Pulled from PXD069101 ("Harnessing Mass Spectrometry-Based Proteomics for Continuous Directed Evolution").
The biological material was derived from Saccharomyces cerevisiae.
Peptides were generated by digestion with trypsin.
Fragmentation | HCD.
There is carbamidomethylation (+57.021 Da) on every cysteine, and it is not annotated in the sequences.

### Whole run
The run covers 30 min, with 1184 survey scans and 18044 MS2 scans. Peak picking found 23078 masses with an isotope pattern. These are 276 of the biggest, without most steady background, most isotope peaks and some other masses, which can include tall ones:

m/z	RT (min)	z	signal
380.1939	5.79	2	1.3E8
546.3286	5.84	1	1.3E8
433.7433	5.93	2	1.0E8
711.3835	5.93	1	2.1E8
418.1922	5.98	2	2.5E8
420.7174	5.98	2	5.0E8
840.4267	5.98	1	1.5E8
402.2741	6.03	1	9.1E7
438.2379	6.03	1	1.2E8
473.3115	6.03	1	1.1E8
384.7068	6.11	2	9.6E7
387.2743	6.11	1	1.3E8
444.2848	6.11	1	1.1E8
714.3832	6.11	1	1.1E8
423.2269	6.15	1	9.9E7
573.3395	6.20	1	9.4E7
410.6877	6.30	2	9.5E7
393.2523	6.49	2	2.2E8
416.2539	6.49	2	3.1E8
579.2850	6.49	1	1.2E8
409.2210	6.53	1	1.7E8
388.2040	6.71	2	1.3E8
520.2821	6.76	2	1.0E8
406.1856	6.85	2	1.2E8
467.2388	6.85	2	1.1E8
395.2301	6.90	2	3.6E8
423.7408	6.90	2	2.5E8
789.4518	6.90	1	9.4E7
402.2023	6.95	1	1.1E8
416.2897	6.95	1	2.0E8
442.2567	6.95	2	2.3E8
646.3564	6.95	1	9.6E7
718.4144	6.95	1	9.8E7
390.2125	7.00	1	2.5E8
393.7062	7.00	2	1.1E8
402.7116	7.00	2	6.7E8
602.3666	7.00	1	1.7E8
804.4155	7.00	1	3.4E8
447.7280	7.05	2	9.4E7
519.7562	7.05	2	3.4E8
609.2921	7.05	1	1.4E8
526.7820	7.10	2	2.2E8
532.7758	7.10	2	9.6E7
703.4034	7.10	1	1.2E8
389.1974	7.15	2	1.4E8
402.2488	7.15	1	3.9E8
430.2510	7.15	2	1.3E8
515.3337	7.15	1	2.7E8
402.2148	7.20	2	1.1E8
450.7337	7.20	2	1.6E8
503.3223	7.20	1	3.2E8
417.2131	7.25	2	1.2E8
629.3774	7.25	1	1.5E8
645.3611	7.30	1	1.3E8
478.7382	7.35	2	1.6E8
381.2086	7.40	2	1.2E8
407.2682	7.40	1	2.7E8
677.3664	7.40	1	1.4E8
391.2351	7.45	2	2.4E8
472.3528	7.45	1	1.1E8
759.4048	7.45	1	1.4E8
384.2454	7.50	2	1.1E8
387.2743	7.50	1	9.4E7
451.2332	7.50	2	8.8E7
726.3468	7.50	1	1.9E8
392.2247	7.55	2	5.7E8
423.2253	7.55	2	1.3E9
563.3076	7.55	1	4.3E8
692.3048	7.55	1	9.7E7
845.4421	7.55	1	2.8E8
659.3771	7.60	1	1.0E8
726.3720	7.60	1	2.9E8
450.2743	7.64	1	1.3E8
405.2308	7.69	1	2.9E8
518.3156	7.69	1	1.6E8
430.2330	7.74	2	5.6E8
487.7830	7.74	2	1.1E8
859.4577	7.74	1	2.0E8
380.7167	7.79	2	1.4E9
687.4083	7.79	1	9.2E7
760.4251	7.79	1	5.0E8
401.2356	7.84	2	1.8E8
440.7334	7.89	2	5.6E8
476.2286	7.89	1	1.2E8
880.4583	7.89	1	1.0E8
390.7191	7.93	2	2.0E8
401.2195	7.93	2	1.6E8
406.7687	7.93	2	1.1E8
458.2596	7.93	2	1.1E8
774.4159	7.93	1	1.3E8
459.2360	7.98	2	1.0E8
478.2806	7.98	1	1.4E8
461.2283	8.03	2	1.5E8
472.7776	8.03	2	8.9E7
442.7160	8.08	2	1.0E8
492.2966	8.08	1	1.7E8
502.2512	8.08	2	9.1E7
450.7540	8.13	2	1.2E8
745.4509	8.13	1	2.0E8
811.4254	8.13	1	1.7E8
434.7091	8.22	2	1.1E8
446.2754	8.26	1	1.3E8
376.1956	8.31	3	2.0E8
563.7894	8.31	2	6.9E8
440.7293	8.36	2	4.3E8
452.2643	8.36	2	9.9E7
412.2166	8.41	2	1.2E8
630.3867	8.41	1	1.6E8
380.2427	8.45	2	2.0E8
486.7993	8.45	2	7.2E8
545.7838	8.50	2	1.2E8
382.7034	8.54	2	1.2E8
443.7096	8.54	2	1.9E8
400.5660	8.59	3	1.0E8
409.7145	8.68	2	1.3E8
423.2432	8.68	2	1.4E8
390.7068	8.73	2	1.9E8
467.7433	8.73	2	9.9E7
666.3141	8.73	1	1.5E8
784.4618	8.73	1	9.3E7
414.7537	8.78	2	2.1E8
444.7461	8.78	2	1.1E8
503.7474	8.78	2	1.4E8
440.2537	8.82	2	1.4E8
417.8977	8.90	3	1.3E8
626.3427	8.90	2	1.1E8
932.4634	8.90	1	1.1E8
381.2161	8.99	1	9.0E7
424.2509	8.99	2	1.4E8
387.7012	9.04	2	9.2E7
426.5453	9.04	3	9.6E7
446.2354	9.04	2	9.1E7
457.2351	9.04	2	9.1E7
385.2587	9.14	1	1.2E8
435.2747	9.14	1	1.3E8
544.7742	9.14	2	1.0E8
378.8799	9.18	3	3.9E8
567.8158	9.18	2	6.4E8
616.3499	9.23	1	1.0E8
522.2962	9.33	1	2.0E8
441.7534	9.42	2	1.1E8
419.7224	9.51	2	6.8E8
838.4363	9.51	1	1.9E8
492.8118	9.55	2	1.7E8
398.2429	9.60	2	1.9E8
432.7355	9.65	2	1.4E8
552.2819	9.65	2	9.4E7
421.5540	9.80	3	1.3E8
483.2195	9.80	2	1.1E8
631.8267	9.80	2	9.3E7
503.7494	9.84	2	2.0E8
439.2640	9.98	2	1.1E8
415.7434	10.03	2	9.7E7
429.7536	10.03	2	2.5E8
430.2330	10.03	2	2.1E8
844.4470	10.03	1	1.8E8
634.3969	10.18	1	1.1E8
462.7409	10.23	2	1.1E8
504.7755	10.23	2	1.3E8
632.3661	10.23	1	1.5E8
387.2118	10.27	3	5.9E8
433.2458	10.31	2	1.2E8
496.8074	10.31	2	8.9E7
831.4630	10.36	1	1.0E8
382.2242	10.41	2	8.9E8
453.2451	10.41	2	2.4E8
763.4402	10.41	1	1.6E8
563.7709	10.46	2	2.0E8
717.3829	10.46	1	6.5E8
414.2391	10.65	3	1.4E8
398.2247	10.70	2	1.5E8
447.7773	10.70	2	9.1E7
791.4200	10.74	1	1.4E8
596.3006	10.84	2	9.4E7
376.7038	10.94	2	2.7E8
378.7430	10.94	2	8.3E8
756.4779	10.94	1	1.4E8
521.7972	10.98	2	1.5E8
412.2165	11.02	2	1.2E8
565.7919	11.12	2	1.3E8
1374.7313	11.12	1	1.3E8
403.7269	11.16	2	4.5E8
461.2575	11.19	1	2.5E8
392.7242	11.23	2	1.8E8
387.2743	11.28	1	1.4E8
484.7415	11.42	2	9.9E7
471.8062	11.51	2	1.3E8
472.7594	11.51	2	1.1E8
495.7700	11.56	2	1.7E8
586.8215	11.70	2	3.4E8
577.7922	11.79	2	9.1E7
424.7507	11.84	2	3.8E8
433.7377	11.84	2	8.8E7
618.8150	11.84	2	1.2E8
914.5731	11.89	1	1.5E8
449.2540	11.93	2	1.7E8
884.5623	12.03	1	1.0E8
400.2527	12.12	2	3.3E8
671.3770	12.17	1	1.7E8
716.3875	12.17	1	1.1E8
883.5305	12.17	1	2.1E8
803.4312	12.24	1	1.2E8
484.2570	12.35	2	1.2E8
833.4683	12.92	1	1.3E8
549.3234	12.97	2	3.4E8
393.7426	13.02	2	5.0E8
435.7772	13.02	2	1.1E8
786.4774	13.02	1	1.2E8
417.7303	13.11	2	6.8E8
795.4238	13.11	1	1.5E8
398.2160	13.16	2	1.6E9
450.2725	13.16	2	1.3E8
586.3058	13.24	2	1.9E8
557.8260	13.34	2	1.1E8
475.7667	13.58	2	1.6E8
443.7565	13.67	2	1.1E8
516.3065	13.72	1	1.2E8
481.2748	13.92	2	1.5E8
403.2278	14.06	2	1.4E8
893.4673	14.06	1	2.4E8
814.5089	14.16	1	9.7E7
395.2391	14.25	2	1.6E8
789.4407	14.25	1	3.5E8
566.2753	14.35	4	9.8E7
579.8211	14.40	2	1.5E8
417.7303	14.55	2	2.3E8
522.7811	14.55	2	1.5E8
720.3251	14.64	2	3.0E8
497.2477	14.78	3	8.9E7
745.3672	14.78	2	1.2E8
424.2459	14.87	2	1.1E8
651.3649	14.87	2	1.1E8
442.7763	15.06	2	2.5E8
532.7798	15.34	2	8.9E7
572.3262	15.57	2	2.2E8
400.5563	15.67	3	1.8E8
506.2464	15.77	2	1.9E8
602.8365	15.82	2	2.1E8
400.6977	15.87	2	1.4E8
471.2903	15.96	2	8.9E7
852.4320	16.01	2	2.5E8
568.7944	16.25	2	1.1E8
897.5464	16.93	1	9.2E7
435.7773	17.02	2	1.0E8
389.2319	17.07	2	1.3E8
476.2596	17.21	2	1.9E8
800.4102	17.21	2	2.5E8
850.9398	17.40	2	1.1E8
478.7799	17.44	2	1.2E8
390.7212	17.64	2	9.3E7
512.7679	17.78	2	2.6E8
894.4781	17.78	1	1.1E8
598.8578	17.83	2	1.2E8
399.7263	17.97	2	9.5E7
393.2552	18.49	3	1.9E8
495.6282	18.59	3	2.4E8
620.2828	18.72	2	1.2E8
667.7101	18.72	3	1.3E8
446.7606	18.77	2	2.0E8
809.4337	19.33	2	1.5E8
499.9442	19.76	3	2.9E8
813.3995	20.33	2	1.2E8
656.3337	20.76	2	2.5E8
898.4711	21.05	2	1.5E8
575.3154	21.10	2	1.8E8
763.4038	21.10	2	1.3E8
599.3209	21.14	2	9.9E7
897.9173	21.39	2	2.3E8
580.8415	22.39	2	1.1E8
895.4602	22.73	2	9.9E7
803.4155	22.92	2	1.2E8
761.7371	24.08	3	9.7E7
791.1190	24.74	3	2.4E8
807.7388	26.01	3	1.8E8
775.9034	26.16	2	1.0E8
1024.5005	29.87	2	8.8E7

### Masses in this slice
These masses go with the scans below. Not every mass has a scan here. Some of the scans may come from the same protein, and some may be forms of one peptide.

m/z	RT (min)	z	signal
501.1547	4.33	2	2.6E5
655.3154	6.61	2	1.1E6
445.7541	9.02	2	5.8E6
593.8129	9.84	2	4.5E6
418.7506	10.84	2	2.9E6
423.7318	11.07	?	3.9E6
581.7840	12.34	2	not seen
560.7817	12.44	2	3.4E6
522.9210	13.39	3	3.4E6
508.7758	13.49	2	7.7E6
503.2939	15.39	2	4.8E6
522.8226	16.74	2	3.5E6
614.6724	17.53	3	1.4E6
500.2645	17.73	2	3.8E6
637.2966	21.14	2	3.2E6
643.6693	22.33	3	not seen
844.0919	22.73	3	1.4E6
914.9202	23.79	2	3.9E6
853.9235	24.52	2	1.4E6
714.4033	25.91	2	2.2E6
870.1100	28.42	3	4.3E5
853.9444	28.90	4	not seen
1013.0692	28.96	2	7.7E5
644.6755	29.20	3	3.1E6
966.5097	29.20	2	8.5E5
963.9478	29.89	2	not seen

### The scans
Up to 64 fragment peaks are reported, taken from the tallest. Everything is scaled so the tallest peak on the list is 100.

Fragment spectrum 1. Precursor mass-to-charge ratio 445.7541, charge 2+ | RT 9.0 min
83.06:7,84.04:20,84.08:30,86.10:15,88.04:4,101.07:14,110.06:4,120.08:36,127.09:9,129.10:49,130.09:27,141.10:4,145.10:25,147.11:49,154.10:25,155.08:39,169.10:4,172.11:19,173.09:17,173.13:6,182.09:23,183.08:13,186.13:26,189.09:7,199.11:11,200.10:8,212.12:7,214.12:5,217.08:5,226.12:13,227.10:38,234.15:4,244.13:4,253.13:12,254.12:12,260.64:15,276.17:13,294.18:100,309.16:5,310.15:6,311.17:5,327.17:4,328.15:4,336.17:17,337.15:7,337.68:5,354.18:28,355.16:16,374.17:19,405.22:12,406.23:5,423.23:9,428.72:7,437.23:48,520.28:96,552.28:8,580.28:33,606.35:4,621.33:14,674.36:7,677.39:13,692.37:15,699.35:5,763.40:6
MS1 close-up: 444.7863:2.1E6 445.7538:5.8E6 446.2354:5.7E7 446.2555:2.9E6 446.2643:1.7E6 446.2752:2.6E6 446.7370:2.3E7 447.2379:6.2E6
Interpreted peaks: y1 147.11, y4 406.23, y6 606.35, y7 677.39, b2 214.12, y1-H2O 129.10, y1-NH3 130.09, b4-H2O 354.18, b4-NH3 355.16, a2 186.13, immonium K-NH3 84.08, immonium L/I 86.10
Proposed sequence: NVASLTGTK, 99%
Source protein: Prohibitin-2 (PHB2, P50085)

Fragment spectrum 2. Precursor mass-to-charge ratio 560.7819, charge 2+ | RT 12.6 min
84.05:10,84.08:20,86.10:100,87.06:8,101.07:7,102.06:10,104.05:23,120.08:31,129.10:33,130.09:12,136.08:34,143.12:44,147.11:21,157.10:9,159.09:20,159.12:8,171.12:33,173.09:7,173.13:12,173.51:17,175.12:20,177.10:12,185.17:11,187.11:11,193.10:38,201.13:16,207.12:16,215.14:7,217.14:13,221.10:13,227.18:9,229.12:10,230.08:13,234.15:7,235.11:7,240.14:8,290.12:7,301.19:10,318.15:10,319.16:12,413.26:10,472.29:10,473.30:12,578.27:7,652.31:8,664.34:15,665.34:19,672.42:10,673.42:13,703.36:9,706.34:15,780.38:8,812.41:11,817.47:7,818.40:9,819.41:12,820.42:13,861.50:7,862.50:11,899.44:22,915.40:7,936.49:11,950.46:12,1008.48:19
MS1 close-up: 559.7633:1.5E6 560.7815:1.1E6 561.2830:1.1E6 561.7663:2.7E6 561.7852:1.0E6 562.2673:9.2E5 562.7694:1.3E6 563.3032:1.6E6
Interpreted peaks: y1 147.11, y5 578.27, y6 706.34, y7 819.41, y8 950.46, b2 171.12, y1-H2O 129.10, y1-NH3 130.09, y2-NH3 187.11, a2 143.12, immonium Q-NH3 84.05, immonium K-NH3 84.08, immonium L/I 86.10, immonium Q 101.07, immonium M 104.05
Proposed sequence: AVMIQDMQGK, 75%
Source protein: Arginine--tRNA ligase, cytoplasmic (YDR341C, Q05506), if the peptide is right

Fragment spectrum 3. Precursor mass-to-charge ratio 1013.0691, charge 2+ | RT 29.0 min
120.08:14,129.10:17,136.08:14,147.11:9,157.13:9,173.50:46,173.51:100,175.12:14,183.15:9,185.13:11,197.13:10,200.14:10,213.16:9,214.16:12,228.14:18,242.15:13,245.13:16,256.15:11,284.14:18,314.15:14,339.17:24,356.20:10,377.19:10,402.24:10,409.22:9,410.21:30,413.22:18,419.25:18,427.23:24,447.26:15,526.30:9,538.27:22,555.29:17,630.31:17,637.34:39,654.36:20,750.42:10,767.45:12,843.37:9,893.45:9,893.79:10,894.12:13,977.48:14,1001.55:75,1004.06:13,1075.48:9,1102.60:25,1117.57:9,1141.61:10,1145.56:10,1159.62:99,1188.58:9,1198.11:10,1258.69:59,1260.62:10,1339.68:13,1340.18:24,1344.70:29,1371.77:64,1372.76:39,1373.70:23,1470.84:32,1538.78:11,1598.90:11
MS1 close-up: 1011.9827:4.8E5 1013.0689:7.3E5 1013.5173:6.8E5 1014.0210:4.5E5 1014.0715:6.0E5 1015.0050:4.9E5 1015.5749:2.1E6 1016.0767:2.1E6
Interpreted peaks: y1 175.12, y3 419.25, y9 1001.55, y10 1102.60, y11 1159.62, y12 1258.69, y13 1371.77, y14 1470.84, y15 1598.90, b2 242.15, b3 356.20, b4 427.23, b5 555.29, b6 654.36, b7 767.45, y11-H2O 1141.61, b3-NH3 339.17, b4-H2O 409.22, b4-NH3 410.21, b5-NH3 538.27, b6-NH3 637.34, b7-NH3 750.42, a2 214.16, p-H2O++ 1004.06, int IN-CO 200.14, int VI 213.16, int IN 228.14, int NAQ 314.15, int NAQV 413.22
Proposed sequence: QINAQVIVGTPGTVLDLMR, 99%
Source protein: ATP-dependent RNA helicase DBP5 (DBP5, P20449)

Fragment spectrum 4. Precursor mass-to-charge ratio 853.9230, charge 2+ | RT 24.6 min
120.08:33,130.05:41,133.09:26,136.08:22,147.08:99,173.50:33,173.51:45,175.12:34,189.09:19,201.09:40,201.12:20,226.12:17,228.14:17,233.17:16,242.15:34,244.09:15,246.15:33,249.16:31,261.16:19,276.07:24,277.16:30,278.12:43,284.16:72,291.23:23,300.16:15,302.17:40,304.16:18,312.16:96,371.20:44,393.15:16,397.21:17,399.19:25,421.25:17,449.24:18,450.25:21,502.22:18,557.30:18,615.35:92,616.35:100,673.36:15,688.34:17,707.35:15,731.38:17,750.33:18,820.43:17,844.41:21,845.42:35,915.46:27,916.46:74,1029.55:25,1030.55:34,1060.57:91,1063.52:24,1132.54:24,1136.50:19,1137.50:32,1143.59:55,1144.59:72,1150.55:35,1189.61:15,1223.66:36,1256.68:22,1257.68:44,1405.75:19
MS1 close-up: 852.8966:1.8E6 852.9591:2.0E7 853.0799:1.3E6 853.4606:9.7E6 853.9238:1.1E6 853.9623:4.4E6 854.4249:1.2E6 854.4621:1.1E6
Interpreted peaks: y1 147.08, y2 246.15, y5 557.30, b6 673.36, b7 820.43, b10 1063.52, b11 1150.55, y1-NH3 130.05, y2-H2O 228.14, b9-H2O 916.46, b11-H2O 1132.54, int GGE 244.09, int SPV 284.16, int AVE 300.16, int PVD 312.16, int PAVE 397.21, int SPVD 399.19, int PAVEYF 707.35, immonium F 120.08, immonium Y 136.08
Proposed sequence: IPAVEYFGGESPVDVQ, 90%
Source protein: Fatty acid synthase subunit beta (FAS1, P07149)

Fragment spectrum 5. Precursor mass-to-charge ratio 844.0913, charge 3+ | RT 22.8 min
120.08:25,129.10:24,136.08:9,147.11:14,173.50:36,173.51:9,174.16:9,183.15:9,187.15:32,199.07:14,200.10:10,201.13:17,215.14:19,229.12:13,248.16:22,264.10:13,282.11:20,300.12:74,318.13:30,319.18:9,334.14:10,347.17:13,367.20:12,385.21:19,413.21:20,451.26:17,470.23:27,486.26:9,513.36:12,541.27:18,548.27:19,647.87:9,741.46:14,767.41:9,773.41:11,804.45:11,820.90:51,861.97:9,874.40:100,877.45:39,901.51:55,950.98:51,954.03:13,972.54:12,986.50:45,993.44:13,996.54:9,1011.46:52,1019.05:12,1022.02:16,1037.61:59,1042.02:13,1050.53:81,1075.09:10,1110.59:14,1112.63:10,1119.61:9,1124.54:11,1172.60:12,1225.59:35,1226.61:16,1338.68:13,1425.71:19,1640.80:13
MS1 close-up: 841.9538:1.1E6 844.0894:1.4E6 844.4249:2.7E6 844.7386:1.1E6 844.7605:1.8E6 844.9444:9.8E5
Interpreted peaks: y1 147.11, y2 248.16, y5 548.27, y8 874.40, y9 1011.46, y10 1124.54, y11 1225.59, y12 1338.68, y13 1425.71, y15 1640.80, y15++ 820.90, y16++ 877.45, y17++ 950.98, y18++ 986.50, y19++ 1022.02, y20++ 1050.53, b3 318.13, y1-H2O 129.10, y9-H2O 993.44, y20-NH3++ 1042.02, b2-H2O 199.07, b3-H2O 300.12, b4-H2O 413.21, b5-H2O 470.23, b6-H2O 541.27, int TI-CO 187.15, int GAA 200.10, int LS 201.13, int TI 215.14, int GAAF 347.17, immonium F 120.08
Proposed sequence: ESTIGAAFLSQSITIHPNDGNETK, 99%
Source protein: GTP-binding protein YPT52 (YPT52, P36018)

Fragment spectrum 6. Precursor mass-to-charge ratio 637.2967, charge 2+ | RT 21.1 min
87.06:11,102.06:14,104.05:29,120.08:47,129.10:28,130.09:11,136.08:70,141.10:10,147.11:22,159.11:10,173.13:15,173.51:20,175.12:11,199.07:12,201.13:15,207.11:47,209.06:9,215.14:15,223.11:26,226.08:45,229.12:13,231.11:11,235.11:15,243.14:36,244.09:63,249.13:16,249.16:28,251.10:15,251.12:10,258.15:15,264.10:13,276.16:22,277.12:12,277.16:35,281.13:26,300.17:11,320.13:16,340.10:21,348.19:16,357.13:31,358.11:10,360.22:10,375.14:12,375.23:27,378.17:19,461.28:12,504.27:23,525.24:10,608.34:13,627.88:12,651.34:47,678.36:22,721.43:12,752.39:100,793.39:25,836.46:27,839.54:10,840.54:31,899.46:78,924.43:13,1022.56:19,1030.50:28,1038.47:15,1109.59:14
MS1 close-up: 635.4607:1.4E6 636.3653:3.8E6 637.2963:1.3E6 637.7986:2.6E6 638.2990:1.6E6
Interpreted peaks: y1 147.11, y2 276.16, y3 375.23, y4 504.27, y5 651.34, y6 752.39, y7 899.46, y8 1030.50, b2 244.09, b3 375.14, y1-H2O 129.10, y1-NH3 130.09, y2-H2O 258.15, b2-H2O 226.08, b3-H2O 357.13, b3-NH3 358.11, a1 102.06, int EV-CO 201.13, int EV 229.12, int FT-H2O 231.11, int FT 249.13, int FE 277.12, int TFE 378.17, int FTFE 525.24, immonium N 87.06, immonium M 104.05, immonium F 120.08
Proposed sequence: ENMFTFEVEK, 99%
Source protein: Threonine--tRNA ligase, cytoplasmic (THS1, P04801)

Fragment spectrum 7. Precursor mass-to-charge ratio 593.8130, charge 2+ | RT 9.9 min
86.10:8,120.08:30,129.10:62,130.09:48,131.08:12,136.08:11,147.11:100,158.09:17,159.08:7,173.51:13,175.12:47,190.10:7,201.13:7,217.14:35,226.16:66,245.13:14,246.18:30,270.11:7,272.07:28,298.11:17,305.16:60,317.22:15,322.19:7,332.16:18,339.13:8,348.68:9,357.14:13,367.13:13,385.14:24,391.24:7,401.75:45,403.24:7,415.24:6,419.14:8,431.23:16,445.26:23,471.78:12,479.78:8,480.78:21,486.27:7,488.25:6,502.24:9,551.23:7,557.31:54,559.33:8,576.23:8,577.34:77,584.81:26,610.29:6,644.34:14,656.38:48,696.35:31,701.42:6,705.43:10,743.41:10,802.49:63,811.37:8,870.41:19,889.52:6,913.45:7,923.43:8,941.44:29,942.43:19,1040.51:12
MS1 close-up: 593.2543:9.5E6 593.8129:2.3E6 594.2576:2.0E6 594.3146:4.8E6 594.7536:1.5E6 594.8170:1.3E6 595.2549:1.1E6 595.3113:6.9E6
Interpreted peaks: y1 147.11, y2 246.18, y3 317.22, y5 577.34, y6 705.43, y7 802.49, y7++ 401.75, y8 889.52, y8++ 445.26, y9++ 480.78, b3 298.11, b4 385.14, b6 610.29, b8 870.41, b9 941.44, b10 1040.51, y1-H2O 129.10, y1-NH3 130.09, y9-H2O++ 471.78, b4-H2O 367.13, b9-H2O 923.43, a3 270.11, a4 357.14, a9 913.45, p-H2O++ 584.81, int AS-CO 131.08, int AS 159.08, int PK 226.16, int PYA 332.16, int PYAV 431.23, int PKPY 486.27, int PKPYA 557.31, int PKPYAV 656.38, immonium Y 136.08
Proposed sequence: [-17.0265]-QDASPKPYAVK, 99%
Source protein: Large ribosomal subunit protein eL8A (RPL8A, P17076) (or a close relative)

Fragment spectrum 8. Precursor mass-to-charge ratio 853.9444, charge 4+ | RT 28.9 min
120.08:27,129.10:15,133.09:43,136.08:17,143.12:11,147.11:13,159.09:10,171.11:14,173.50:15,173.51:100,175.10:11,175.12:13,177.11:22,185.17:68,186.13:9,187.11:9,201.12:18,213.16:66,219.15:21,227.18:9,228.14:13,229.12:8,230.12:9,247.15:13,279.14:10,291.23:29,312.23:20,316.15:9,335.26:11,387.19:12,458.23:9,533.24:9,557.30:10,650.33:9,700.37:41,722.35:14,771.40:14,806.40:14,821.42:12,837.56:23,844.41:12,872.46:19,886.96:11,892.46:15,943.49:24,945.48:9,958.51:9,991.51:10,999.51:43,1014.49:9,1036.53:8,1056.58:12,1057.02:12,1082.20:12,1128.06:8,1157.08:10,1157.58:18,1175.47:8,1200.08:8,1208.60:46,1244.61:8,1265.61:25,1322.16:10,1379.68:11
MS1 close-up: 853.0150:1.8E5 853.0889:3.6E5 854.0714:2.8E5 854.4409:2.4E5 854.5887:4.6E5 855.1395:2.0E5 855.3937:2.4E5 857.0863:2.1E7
Interpreted peaks: y1 147.11, y21++ 1208.60, y22++ 1265.61, y23++ 1322.16, y24++ 1379.68, b2 213.16, b3 312.23, y1-H2O 129.10, y18-NH3++ 1036.53, y21-NH3++ 1200.08, a2 185.17, int VAG 228.14, int AGT 230.12, int DVT 316.15, int GTLD 387.19, immonium F 120.08, immonium Y 136.08
Proposed sequence: VIVAGTLDINPDDDYGFKQEIFDVTSNGLKK isolated at M+1, 60%
Source protein: Fatty acid synthase subunit beta (FAS1, P07149), if the peptide is right

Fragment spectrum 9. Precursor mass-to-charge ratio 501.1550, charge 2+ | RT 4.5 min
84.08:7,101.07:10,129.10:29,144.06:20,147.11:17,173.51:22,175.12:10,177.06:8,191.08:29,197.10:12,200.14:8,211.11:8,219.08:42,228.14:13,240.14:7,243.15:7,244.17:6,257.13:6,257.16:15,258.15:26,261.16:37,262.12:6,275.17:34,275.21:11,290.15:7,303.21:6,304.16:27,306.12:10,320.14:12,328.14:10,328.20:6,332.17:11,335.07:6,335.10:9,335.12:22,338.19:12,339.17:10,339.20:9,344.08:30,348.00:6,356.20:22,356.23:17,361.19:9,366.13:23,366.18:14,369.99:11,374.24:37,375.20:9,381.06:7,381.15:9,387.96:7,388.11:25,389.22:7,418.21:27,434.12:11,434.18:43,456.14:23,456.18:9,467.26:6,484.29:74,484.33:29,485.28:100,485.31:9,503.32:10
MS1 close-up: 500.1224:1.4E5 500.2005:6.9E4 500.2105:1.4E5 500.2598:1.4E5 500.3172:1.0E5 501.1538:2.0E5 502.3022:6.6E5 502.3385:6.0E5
Interpreted peaks: none made
Proposed sequence: unidentified

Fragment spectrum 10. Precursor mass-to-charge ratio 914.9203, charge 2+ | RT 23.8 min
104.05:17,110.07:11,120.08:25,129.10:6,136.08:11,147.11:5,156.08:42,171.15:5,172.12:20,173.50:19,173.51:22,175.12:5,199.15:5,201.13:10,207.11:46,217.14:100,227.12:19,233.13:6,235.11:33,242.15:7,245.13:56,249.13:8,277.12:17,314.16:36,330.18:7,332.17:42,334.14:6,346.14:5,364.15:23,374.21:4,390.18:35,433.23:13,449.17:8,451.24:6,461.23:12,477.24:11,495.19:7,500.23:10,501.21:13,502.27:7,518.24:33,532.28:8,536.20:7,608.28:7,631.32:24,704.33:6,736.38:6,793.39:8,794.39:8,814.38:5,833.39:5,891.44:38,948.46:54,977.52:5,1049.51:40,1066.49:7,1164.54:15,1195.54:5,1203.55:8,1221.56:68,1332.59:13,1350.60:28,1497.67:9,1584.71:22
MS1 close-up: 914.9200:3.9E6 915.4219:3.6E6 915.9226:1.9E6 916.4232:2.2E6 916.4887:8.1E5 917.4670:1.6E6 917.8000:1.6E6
Interpreted peaks: y1 156.08, y2 227.12, y3 390.18, y4 518.24, y5 631.32, y6 794.39, y7 891.44, y8 948.46, y9 1049.51, y10 1164.54, y11 1221.56, y12 1350.60, y13 1497.67, y14 1584.71, b2 245.13, b3 332.17, b5 608.28, y4-H2O 500.23, y4-NH3 501.21, y11-H2O 1203.55, y12-H2O 1332.59, b3-H2O 314.16, b4-H2O 461.23, a2 217.14, int LS 201.13, int SF-CO 207.11, int SF 235.11, int LQ 242.15, int FE-CO 249.13, int FE 277.12, int FEG 334.14, int SFE-H2O 346.14, int SFE 364.15, int PYL 374.21, int FEGD 449.17, int LSFE 477.24, int PYLQ 502.27, int PYLQYA 736.38, immonium M 104.05, immonium H 110.07, immonium F 120.08, immonium Y 136.08
Proposed sequence: MLSFEGDTGPYLQYAH, 99%
Source protein: Arginine--tRNA ligase, cytoplasmic (YDR341C, Q05506)

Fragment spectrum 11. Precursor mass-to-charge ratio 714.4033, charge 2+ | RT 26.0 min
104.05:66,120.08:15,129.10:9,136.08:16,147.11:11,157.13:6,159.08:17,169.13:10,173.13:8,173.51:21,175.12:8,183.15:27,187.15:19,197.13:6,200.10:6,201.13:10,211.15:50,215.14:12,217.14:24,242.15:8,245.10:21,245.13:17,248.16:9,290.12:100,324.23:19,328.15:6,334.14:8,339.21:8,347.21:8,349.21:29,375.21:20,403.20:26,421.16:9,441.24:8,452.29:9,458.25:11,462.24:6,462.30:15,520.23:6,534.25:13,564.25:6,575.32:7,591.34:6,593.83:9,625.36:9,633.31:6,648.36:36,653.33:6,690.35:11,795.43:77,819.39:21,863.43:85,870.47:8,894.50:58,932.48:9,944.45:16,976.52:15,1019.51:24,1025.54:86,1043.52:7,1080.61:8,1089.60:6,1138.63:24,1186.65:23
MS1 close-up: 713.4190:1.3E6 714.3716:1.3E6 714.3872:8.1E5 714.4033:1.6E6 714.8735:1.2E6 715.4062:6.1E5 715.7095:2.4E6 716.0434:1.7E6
Interpreted peaks: y1 175.12, y7 863.43, y8 976.52, y9 1089.60, y10 1186.65, y10++ 593.83, b3 242.15, b4 339.21, b5 452.29, immonium F 120.08
Proposed sequence: GALPIIPEFVESR, 90%
Source protein: Uroporphyrinogen-III C-methyltransferase (MET1, P36150)

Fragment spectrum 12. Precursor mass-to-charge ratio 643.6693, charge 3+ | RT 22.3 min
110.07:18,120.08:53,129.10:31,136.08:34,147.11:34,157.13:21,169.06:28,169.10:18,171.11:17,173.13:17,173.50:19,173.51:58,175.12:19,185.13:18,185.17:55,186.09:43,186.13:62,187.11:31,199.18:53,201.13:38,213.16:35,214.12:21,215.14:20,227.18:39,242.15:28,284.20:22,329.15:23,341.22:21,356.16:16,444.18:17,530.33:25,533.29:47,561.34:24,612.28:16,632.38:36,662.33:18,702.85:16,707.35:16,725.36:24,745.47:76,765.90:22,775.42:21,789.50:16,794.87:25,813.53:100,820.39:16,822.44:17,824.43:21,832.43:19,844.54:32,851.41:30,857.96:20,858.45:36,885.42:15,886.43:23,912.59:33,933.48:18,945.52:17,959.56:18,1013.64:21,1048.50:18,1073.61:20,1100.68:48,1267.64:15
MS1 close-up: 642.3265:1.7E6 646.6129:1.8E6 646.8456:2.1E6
Interpreted peaks: y1 175.12, y4 533.29, y5 662.33, y6 775.42, y10 1267.64, y11++ 702.85, y14++ 858.45, b2 214.12, a2 186.13, immonium H 110.07, immonium F 120.08, immonium Y 136.08
Proposed sequence: NVTPLHYDITLEPNFR, 85%
Source protein: Alanine/arginine aminopeptidase (AAP1, P37898)

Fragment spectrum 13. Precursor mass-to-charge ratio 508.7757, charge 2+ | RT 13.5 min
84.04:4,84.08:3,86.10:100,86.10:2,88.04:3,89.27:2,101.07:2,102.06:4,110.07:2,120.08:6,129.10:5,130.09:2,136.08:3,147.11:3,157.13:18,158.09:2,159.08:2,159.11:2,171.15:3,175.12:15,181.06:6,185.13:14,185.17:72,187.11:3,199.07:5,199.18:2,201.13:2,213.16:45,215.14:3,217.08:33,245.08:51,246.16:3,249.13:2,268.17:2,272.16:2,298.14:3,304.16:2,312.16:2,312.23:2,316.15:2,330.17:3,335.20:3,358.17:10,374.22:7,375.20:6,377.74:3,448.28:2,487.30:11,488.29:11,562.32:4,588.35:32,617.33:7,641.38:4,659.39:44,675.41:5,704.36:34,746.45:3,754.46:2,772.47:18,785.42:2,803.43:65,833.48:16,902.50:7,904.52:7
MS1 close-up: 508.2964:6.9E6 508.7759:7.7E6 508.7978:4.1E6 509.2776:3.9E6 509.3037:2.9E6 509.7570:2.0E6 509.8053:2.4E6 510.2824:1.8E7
Interpreted peaks: y1 175.12, y2 246.16, y3 374.22, y4 487.30, y5 588.35, y6 659.39, y7 772.47, b2 245.08, b3 358.17, y1-NH3 158.09, y6-H2O 641.38, y7-H2O 754.46, y7-H2O++ 377.74, a1 88.04, a2 217.08, a3 330.17, int LA-CO 157.13, int LA 185.13, int TL 215.14, immonium E-H2O 84.04, immonium L/I 86.10, immonium Q 101.07, immonium E 102.06
Proposed sequence: DELATLQAR, 99%
Source protein: V-type proton ATPase subunit a, vacuolar isoform (VPH1, P32563)

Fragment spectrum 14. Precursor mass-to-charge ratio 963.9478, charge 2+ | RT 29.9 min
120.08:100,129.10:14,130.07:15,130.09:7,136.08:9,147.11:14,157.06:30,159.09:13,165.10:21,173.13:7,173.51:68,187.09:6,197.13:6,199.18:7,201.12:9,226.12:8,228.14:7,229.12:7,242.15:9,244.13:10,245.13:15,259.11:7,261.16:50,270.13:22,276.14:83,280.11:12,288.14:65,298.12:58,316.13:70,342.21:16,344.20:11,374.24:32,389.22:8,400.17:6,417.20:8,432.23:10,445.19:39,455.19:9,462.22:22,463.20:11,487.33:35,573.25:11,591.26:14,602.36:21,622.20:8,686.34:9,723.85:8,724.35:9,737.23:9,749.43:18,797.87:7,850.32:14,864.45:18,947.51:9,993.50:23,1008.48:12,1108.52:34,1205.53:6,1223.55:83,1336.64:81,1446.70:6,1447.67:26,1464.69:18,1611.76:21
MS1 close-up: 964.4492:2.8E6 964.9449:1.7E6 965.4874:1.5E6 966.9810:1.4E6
Interpreted peaks: y1 147.11, y2 261.16, y3 374.24, y4 487.33, y5 602.36, y6 749.43, y7 864.45, y8 993.50, y9 1108.52, y10 1223.55, y11 1336.64, y12 1464.69, y13 1611.76, b2 316.13, b3 463.20, b4 591.26, y1-H2O 129.10, y1-NH3 130.09, y2-NH3 244.13, y10-H2O 1205.53, y12-NH3 1447.67, y12-H2O++ 723.85, y13-NH3++ 797.87, b2-H2O 298.12, b3-H2O 445.19, b4-H2O 573.25, b5-H2O 686.34, a2 288.14, int LD-CO 201.12, int LN 228.14, int LD 229.12, int QL 242.15, int FQ 276.14, int DLL 342.21, int FQL 389.22, int WFQ 462.22, immonium F 120.08, immonium W 159.09, y12-H2O++ iso1 724.35
Proposed sequence: EWFQLDDEDFDLLNK, 99%
Source protein: Fatty acid synthase subunit beta (FAS1, P07149)

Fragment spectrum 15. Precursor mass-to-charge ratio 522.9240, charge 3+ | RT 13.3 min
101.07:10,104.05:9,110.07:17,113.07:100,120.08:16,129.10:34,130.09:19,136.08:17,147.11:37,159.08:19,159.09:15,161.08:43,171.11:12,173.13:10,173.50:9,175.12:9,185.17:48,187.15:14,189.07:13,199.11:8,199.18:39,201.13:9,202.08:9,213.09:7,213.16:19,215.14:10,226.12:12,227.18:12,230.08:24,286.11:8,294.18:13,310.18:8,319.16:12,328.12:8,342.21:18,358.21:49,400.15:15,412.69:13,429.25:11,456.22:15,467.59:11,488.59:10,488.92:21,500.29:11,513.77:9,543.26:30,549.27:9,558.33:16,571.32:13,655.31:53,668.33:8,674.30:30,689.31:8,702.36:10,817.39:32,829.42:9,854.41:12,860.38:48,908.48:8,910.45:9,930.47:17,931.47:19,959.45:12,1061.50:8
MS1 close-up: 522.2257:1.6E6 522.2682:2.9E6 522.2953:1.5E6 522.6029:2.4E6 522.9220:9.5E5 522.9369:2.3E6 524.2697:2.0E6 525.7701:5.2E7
Interpreted peaks: y1 147.11, y2 310.18, y5 668.33, y6 854.41, y8++ 549.27, y10++ 655.31, b2 159.08, y1-H2O 129.10, y1-NH3 130.09, immonium Q 101.07, immonium Y 136.08, immonium W 159.09
Proposed sequence: TGVPDDKWEQTYK, 99%
Source protein: Fatty acid synthase subunit beta (FAS1, P07149)

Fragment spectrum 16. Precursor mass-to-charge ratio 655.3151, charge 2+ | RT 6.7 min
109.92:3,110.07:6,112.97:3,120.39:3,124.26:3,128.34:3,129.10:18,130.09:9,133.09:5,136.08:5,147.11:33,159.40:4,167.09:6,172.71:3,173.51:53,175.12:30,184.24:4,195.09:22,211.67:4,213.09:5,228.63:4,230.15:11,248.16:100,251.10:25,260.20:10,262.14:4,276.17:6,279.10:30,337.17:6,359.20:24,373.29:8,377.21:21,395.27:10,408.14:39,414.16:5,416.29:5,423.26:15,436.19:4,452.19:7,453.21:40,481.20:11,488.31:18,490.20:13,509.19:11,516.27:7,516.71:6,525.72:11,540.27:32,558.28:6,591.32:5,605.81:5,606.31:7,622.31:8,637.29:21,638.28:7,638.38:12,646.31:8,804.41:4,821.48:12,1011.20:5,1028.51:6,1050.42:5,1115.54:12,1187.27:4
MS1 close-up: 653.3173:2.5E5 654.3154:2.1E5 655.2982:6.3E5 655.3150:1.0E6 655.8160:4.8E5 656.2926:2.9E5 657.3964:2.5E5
Interpreted peaks: y1 147.11, y2 260.20, y7 804.41, y9 1028.51, y10 1115.54, y10++ 558.28, b2 195.09, b9++ 490.20, b10 1050.42, b10++ 525.72, y1-H2O 129.10, y1-NH3 130.09, b9-H2O++ 481.20, b10-H2O++ 516.71, a2 167.09, p-H2O++ 646.31, immonium H 110.07
Proposed sequence: GHSSHDEQTAIK, 99%
Source protein: 3'(2'),5'-bisphosphate nucleotidase (MET22, P32179)

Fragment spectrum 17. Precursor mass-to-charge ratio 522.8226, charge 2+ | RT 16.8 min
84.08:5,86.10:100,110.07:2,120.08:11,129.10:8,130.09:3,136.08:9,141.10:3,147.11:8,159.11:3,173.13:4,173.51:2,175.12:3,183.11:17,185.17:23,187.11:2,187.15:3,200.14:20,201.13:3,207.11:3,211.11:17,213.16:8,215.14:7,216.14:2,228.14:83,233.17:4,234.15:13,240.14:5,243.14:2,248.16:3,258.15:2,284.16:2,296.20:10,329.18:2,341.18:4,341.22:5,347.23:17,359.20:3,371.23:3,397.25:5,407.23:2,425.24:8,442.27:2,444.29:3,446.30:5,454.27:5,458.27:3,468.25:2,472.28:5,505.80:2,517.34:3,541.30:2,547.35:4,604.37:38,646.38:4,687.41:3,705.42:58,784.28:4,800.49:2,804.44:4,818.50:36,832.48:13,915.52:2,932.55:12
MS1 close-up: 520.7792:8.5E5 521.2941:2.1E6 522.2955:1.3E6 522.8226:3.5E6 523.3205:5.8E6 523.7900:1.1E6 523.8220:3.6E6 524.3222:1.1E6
Interpreted peaks: y1 147.11, y2 248.16, y3 347.23, y5 517.34, y6 646.38, y8 832.48, b2 213.16, y1-H2O 129.10, y1-NH3 130.09, a2 185.17, int GIVT 371.23, immonium K-NH3 84.08, immonium L/I 86.10
Proposed sequence: LVSVEGIVTK, 99%
Source protein: DNA replication licensing factor MCM3 (MCM3, P24279)

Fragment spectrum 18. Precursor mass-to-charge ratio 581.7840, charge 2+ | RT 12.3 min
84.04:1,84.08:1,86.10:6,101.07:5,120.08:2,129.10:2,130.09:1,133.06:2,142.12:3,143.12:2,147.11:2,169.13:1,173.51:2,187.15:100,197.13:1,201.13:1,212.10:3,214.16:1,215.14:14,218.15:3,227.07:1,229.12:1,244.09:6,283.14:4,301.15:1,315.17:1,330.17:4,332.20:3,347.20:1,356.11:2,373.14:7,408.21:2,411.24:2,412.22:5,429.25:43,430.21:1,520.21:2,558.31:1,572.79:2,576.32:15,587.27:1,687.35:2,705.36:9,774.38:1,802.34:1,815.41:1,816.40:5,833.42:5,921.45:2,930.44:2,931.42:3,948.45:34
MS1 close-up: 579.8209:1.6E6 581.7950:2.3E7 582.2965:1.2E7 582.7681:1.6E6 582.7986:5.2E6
Interpreted peaks: none made
Proposed sequence: unknown

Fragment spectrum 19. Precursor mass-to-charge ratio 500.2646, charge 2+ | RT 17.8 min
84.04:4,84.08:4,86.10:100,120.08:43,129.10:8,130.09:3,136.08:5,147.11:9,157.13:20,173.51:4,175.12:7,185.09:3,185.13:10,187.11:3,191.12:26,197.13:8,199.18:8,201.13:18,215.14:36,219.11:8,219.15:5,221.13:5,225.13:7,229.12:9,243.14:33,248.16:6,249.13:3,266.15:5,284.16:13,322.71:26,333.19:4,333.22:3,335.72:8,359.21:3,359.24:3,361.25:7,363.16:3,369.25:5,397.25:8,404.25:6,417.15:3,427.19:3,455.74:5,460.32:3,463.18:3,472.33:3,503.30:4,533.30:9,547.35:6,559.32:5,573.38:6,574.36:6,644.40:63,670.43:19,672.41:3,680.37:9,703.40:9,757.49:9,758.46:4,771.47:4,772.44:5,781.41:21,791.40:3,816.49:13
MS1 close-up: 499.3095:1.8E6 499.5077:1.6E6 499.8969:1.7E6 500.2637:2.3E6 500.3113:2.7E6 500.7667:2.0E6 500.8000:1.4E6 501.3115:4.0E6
Interpreted peaks: y1 147.11, y4 404.25, y5 533.30, y6 680.37, y7 781.41, b2 219.11, y1-H2O 129.10, y1-NH3 130.09, y8-H2O++ 455.74, a2 191.12, immonium E-H2O 84.04, immonium K-NH3 84.08, immonium L/I 86.10, immonium F 120.08
Proposed sequence: AFTFEGSLK, 99%
Source protein: Alanine/arginine aminopeptidase (AAP1, P37898)

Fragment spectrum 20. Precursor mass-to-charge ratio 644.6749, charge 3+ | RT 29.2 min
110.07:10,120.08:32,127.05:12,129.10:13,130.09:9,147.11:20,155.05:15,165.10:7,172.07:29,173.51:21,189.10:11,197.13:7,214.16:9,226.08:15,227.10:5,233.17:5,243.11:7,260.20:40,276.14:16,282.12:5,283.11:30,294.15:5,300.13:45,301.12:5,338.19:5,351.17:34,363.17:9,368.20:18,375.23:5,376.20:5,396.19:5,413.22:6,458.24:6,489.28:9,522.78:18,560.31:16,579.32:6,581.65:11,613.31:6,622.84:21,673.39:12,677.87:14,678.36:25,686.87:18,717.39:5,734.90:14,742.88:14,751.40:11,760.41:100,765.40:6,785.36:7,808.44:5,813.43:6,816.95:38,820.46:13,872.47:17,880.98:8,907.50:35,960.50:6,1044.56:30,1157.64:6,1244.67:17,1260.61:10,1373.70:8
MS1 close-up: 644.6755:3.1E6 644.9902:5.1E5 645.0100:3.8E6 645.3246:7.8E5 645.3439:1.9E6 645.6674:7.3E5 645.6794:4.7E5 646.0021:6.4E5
Interpreted peaks: y1 147.11, y2 260.20, y3 375.23, y4 489.28, y5 560.31, y6 673.39, y7 820.46, y8 907.50, y9 1044.56, y9++ 522.78, y10 1157.64, y10++ 579.32, y11 1244.67, y11++ 622.84, y12++ 686.87, y13++ 760.41, y14++ 816.95, y15++ 880.98, b2 172.07, b3 300.13, b4 413.22, y1-H2O 129.10, y1-NH3 130.09, y12-H2O++ 677.87, y12-NH3++ 678.36, y13-H2O++ 751.40, y14-NH3++ 808.44, y15-NH3++ 872.47, b2-NH3 155.05, b3-H2O 282.12, b3-NH3 283.11, b4-NH3 396.19, int NQ 243.11, int FQ 276.14, int AND 301.12, int SLH 338.19, int FQS 363.17, immonium H 110.07, immonium F 120.08
Proposed sequence: GNQIFQSLHSFLANDLK, 99%
Source protein: UPF0674 endoplasmic reticulum membrane protein YNR021W (YNR021W, P53723)

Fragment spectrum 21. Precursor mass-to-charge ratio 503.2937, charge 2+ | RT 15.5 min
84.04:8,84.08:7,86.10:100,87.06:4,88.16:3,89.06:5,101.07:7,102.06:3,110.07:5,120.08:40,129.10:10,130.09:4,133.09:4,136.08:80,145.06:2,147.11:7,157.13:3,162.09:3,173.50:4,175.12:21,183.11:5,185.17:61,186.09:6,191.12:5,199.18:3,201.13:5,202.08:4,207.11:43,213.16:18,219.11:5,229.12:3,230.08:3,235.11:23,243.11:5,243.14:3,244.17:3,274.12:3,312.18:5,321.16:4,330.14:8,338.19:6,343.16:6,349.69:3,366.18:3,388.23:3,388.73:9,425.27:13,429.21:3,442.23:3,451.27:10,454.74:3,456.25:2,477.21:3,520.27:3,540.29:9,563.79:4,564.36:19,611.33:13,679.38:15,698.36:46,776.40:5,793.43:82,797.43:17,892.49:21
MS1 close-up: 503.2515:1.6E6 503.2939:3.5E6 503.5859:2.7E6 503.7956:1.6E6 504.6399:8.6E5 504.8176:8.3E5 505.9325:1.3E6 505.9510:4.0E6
Interpreted peaks: y1 175.12, y2 338.19, y3 451.27, y4 564.36, y5 679.38, y6 793.43, y7 892.49, b2 213.16, b4 442.23, y2-NH3 321.16, y6-NH3 776.40, a2 185.17, int DL-CO 201.13, int ND-CO 202.08, int DL 229.12, int ND 230.08, int NDL 343.16, int NDLI 456.25, immonium L/I 86.10, immonium N 87.06, immonium Y 136.08
Proposed sequence: IVNDLIYR, 99%
Source protein: Coatomer subunit gamma (SEC21, P32074)

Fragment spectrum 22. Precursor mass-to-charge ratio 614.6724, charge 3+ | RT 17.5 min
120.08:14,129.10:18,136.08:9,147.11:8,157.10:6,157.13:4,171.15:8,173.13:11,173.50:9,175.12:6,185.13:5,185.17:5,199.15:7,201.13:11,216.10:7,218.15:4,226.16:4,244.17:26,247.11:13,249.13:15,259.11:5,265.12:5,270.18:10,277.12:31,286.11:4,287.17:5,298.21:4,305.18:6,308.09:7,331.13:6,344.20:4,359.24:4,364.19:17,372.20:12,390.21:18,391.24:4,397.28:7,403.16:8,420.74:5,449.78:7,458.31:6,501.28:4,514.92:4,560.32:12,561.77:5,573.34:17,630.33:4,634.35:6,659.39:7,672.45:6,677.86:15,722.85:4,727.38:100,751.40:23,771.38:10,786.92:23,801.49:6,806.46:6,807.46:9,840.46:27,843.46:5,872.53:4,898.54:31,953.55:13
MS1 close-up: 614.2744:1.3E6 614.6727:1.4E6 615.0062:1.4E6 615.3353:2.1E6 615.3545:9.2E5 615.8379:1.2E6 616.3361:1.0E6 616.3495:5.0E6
Interpreted peaks: y1 147.11, y2 218.15, y3 305.18, y8 801.49, y9 872.53, y13++ 634.35, y14++ 677.86, y15++ 751.40, y16++ 786.92, y17++ 843.46, b2 157.10, b3 270.18, y2-NH3 201.13, y3-H2O 287.17, a2 129.10, int IAL 298.21, immonium F 120.08
Proposed sequence: GVIAFSSGNHAQAIALSAK, 99%
Source protein: L-threo-3-hydroxyaspartate ammonia-lyase (SRY1, P36007)

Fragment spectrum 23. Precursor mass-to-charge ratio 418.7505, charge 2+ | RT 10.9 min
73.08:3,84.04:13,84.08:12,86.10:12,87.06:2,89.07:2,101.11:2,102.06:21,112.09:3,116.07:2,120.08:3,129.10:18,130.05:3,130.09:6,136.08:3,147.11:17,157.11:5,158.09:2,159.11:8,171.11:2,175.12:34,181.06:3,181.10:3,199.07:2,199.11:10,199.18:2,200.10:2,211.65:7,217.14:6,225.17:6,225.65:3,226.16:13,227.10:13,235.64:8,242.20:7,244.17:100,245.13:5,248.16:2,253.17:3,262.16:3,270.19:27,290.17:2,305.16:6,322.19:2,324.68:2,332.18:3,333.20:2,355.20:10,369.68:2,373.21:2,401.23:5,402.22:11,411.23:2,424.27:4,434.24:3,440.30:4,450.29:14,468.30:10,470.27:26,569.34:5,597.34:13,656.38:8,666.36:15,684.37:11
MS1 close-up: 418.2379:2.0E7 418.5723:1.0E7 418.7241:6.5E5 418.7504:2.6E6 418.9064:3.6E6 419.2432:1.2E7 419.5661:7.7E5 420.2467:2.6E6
Interpreted peaks: y1 147.11, y2 248.16, y3 411.23, b2 200.10, y1-H2O 129.10, y1-NH3 130.09, immonium Q-NH3 84.04, immonium K-NH3 84.08, immonium L/I 86.10, immonium K 101.11, immonium Y 136.08
Proposed sequence: AQLLYTK, 80%
Source protein: D-amino-acid N-acetyltransferase HPA3 (HPA3, P39979), if the peptide is right

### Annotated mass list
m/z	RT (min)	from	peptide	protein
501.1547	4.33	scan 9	no label	-
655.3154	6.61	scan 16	GHSSHDEQTAIK	MET22
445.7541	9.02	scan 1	NVASLTGTK	PHB2
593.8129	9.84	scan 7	[-17.0265]-QDASPKPYAVK	RPL8A (or a close relative)
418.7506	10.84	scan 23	AQLLYTK (uncertain)	HPA3, if the peptide is right
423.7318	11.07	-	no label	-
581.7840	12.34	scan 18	no label	-
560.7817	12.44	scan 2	AVMIQDMQGK (uncertain)	YDR341C, if the peptide is right
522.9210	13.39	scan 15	TGVPDDKWEQTYK	FAS1
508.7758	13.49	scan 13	DELATLQAR	VPH1
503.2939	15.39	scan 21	IVNDLIYR	SEC21
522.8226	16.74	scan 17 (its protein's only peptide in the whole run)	LVSVEGIVTK	MCM3 (rests on one peptide)
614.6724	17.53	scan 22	GVIAFSSGNHAQAIALSAK	SRY1
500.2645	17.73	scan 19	AFTFEGSLK	AAP1
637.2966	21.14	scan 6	ENMFTFEVEK	THS1
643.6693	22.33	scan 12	NVTPLHYDITLEPNFR	AAP1
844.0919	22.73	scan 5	ESTIGAAFLSQSITIHPNDGNETK	YPT52
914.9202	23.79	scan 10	MLSFEGDTGPYLQYAH	YDR341C
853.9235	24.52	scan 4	IPAVEYFGGESPVDVQ	FAS1
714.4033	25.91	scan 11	GALPIIPEFVESR	MET1
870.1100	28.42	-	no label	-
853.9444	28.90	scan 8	VIVAGTLDINPDDDYGFKQEIFDVTSNGLKK isolated at M+1 (uncertain)	FAS1, if the peptide is right
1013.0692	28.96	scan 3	QINAQVIVGTPGTVLDLMR	DBP5
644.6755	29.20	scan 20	GNQIFQSLHSFLANDLK	YNR021W
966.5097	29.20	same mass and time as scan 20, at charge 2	GNQIFQSLHSFLANDLK	YNR021W
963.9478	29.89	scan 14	EWFQLDDEDFDLLNK	FAS1

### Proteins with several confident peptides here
- Scans 4, 14 and 15: 3 peptides of Fatty acid synthase subunit beta (FAS1, P07149). These scans cover residues 825-837, 1097-1112 and 1448-1462 of its 2051 residues. Scan 8 may belong here too.
- Scans 12 and 19: 2 peptides of Alanine/arginine aminopeptidase (AAP1, P37898). These scans cover residues 9-33 of its 856 residues.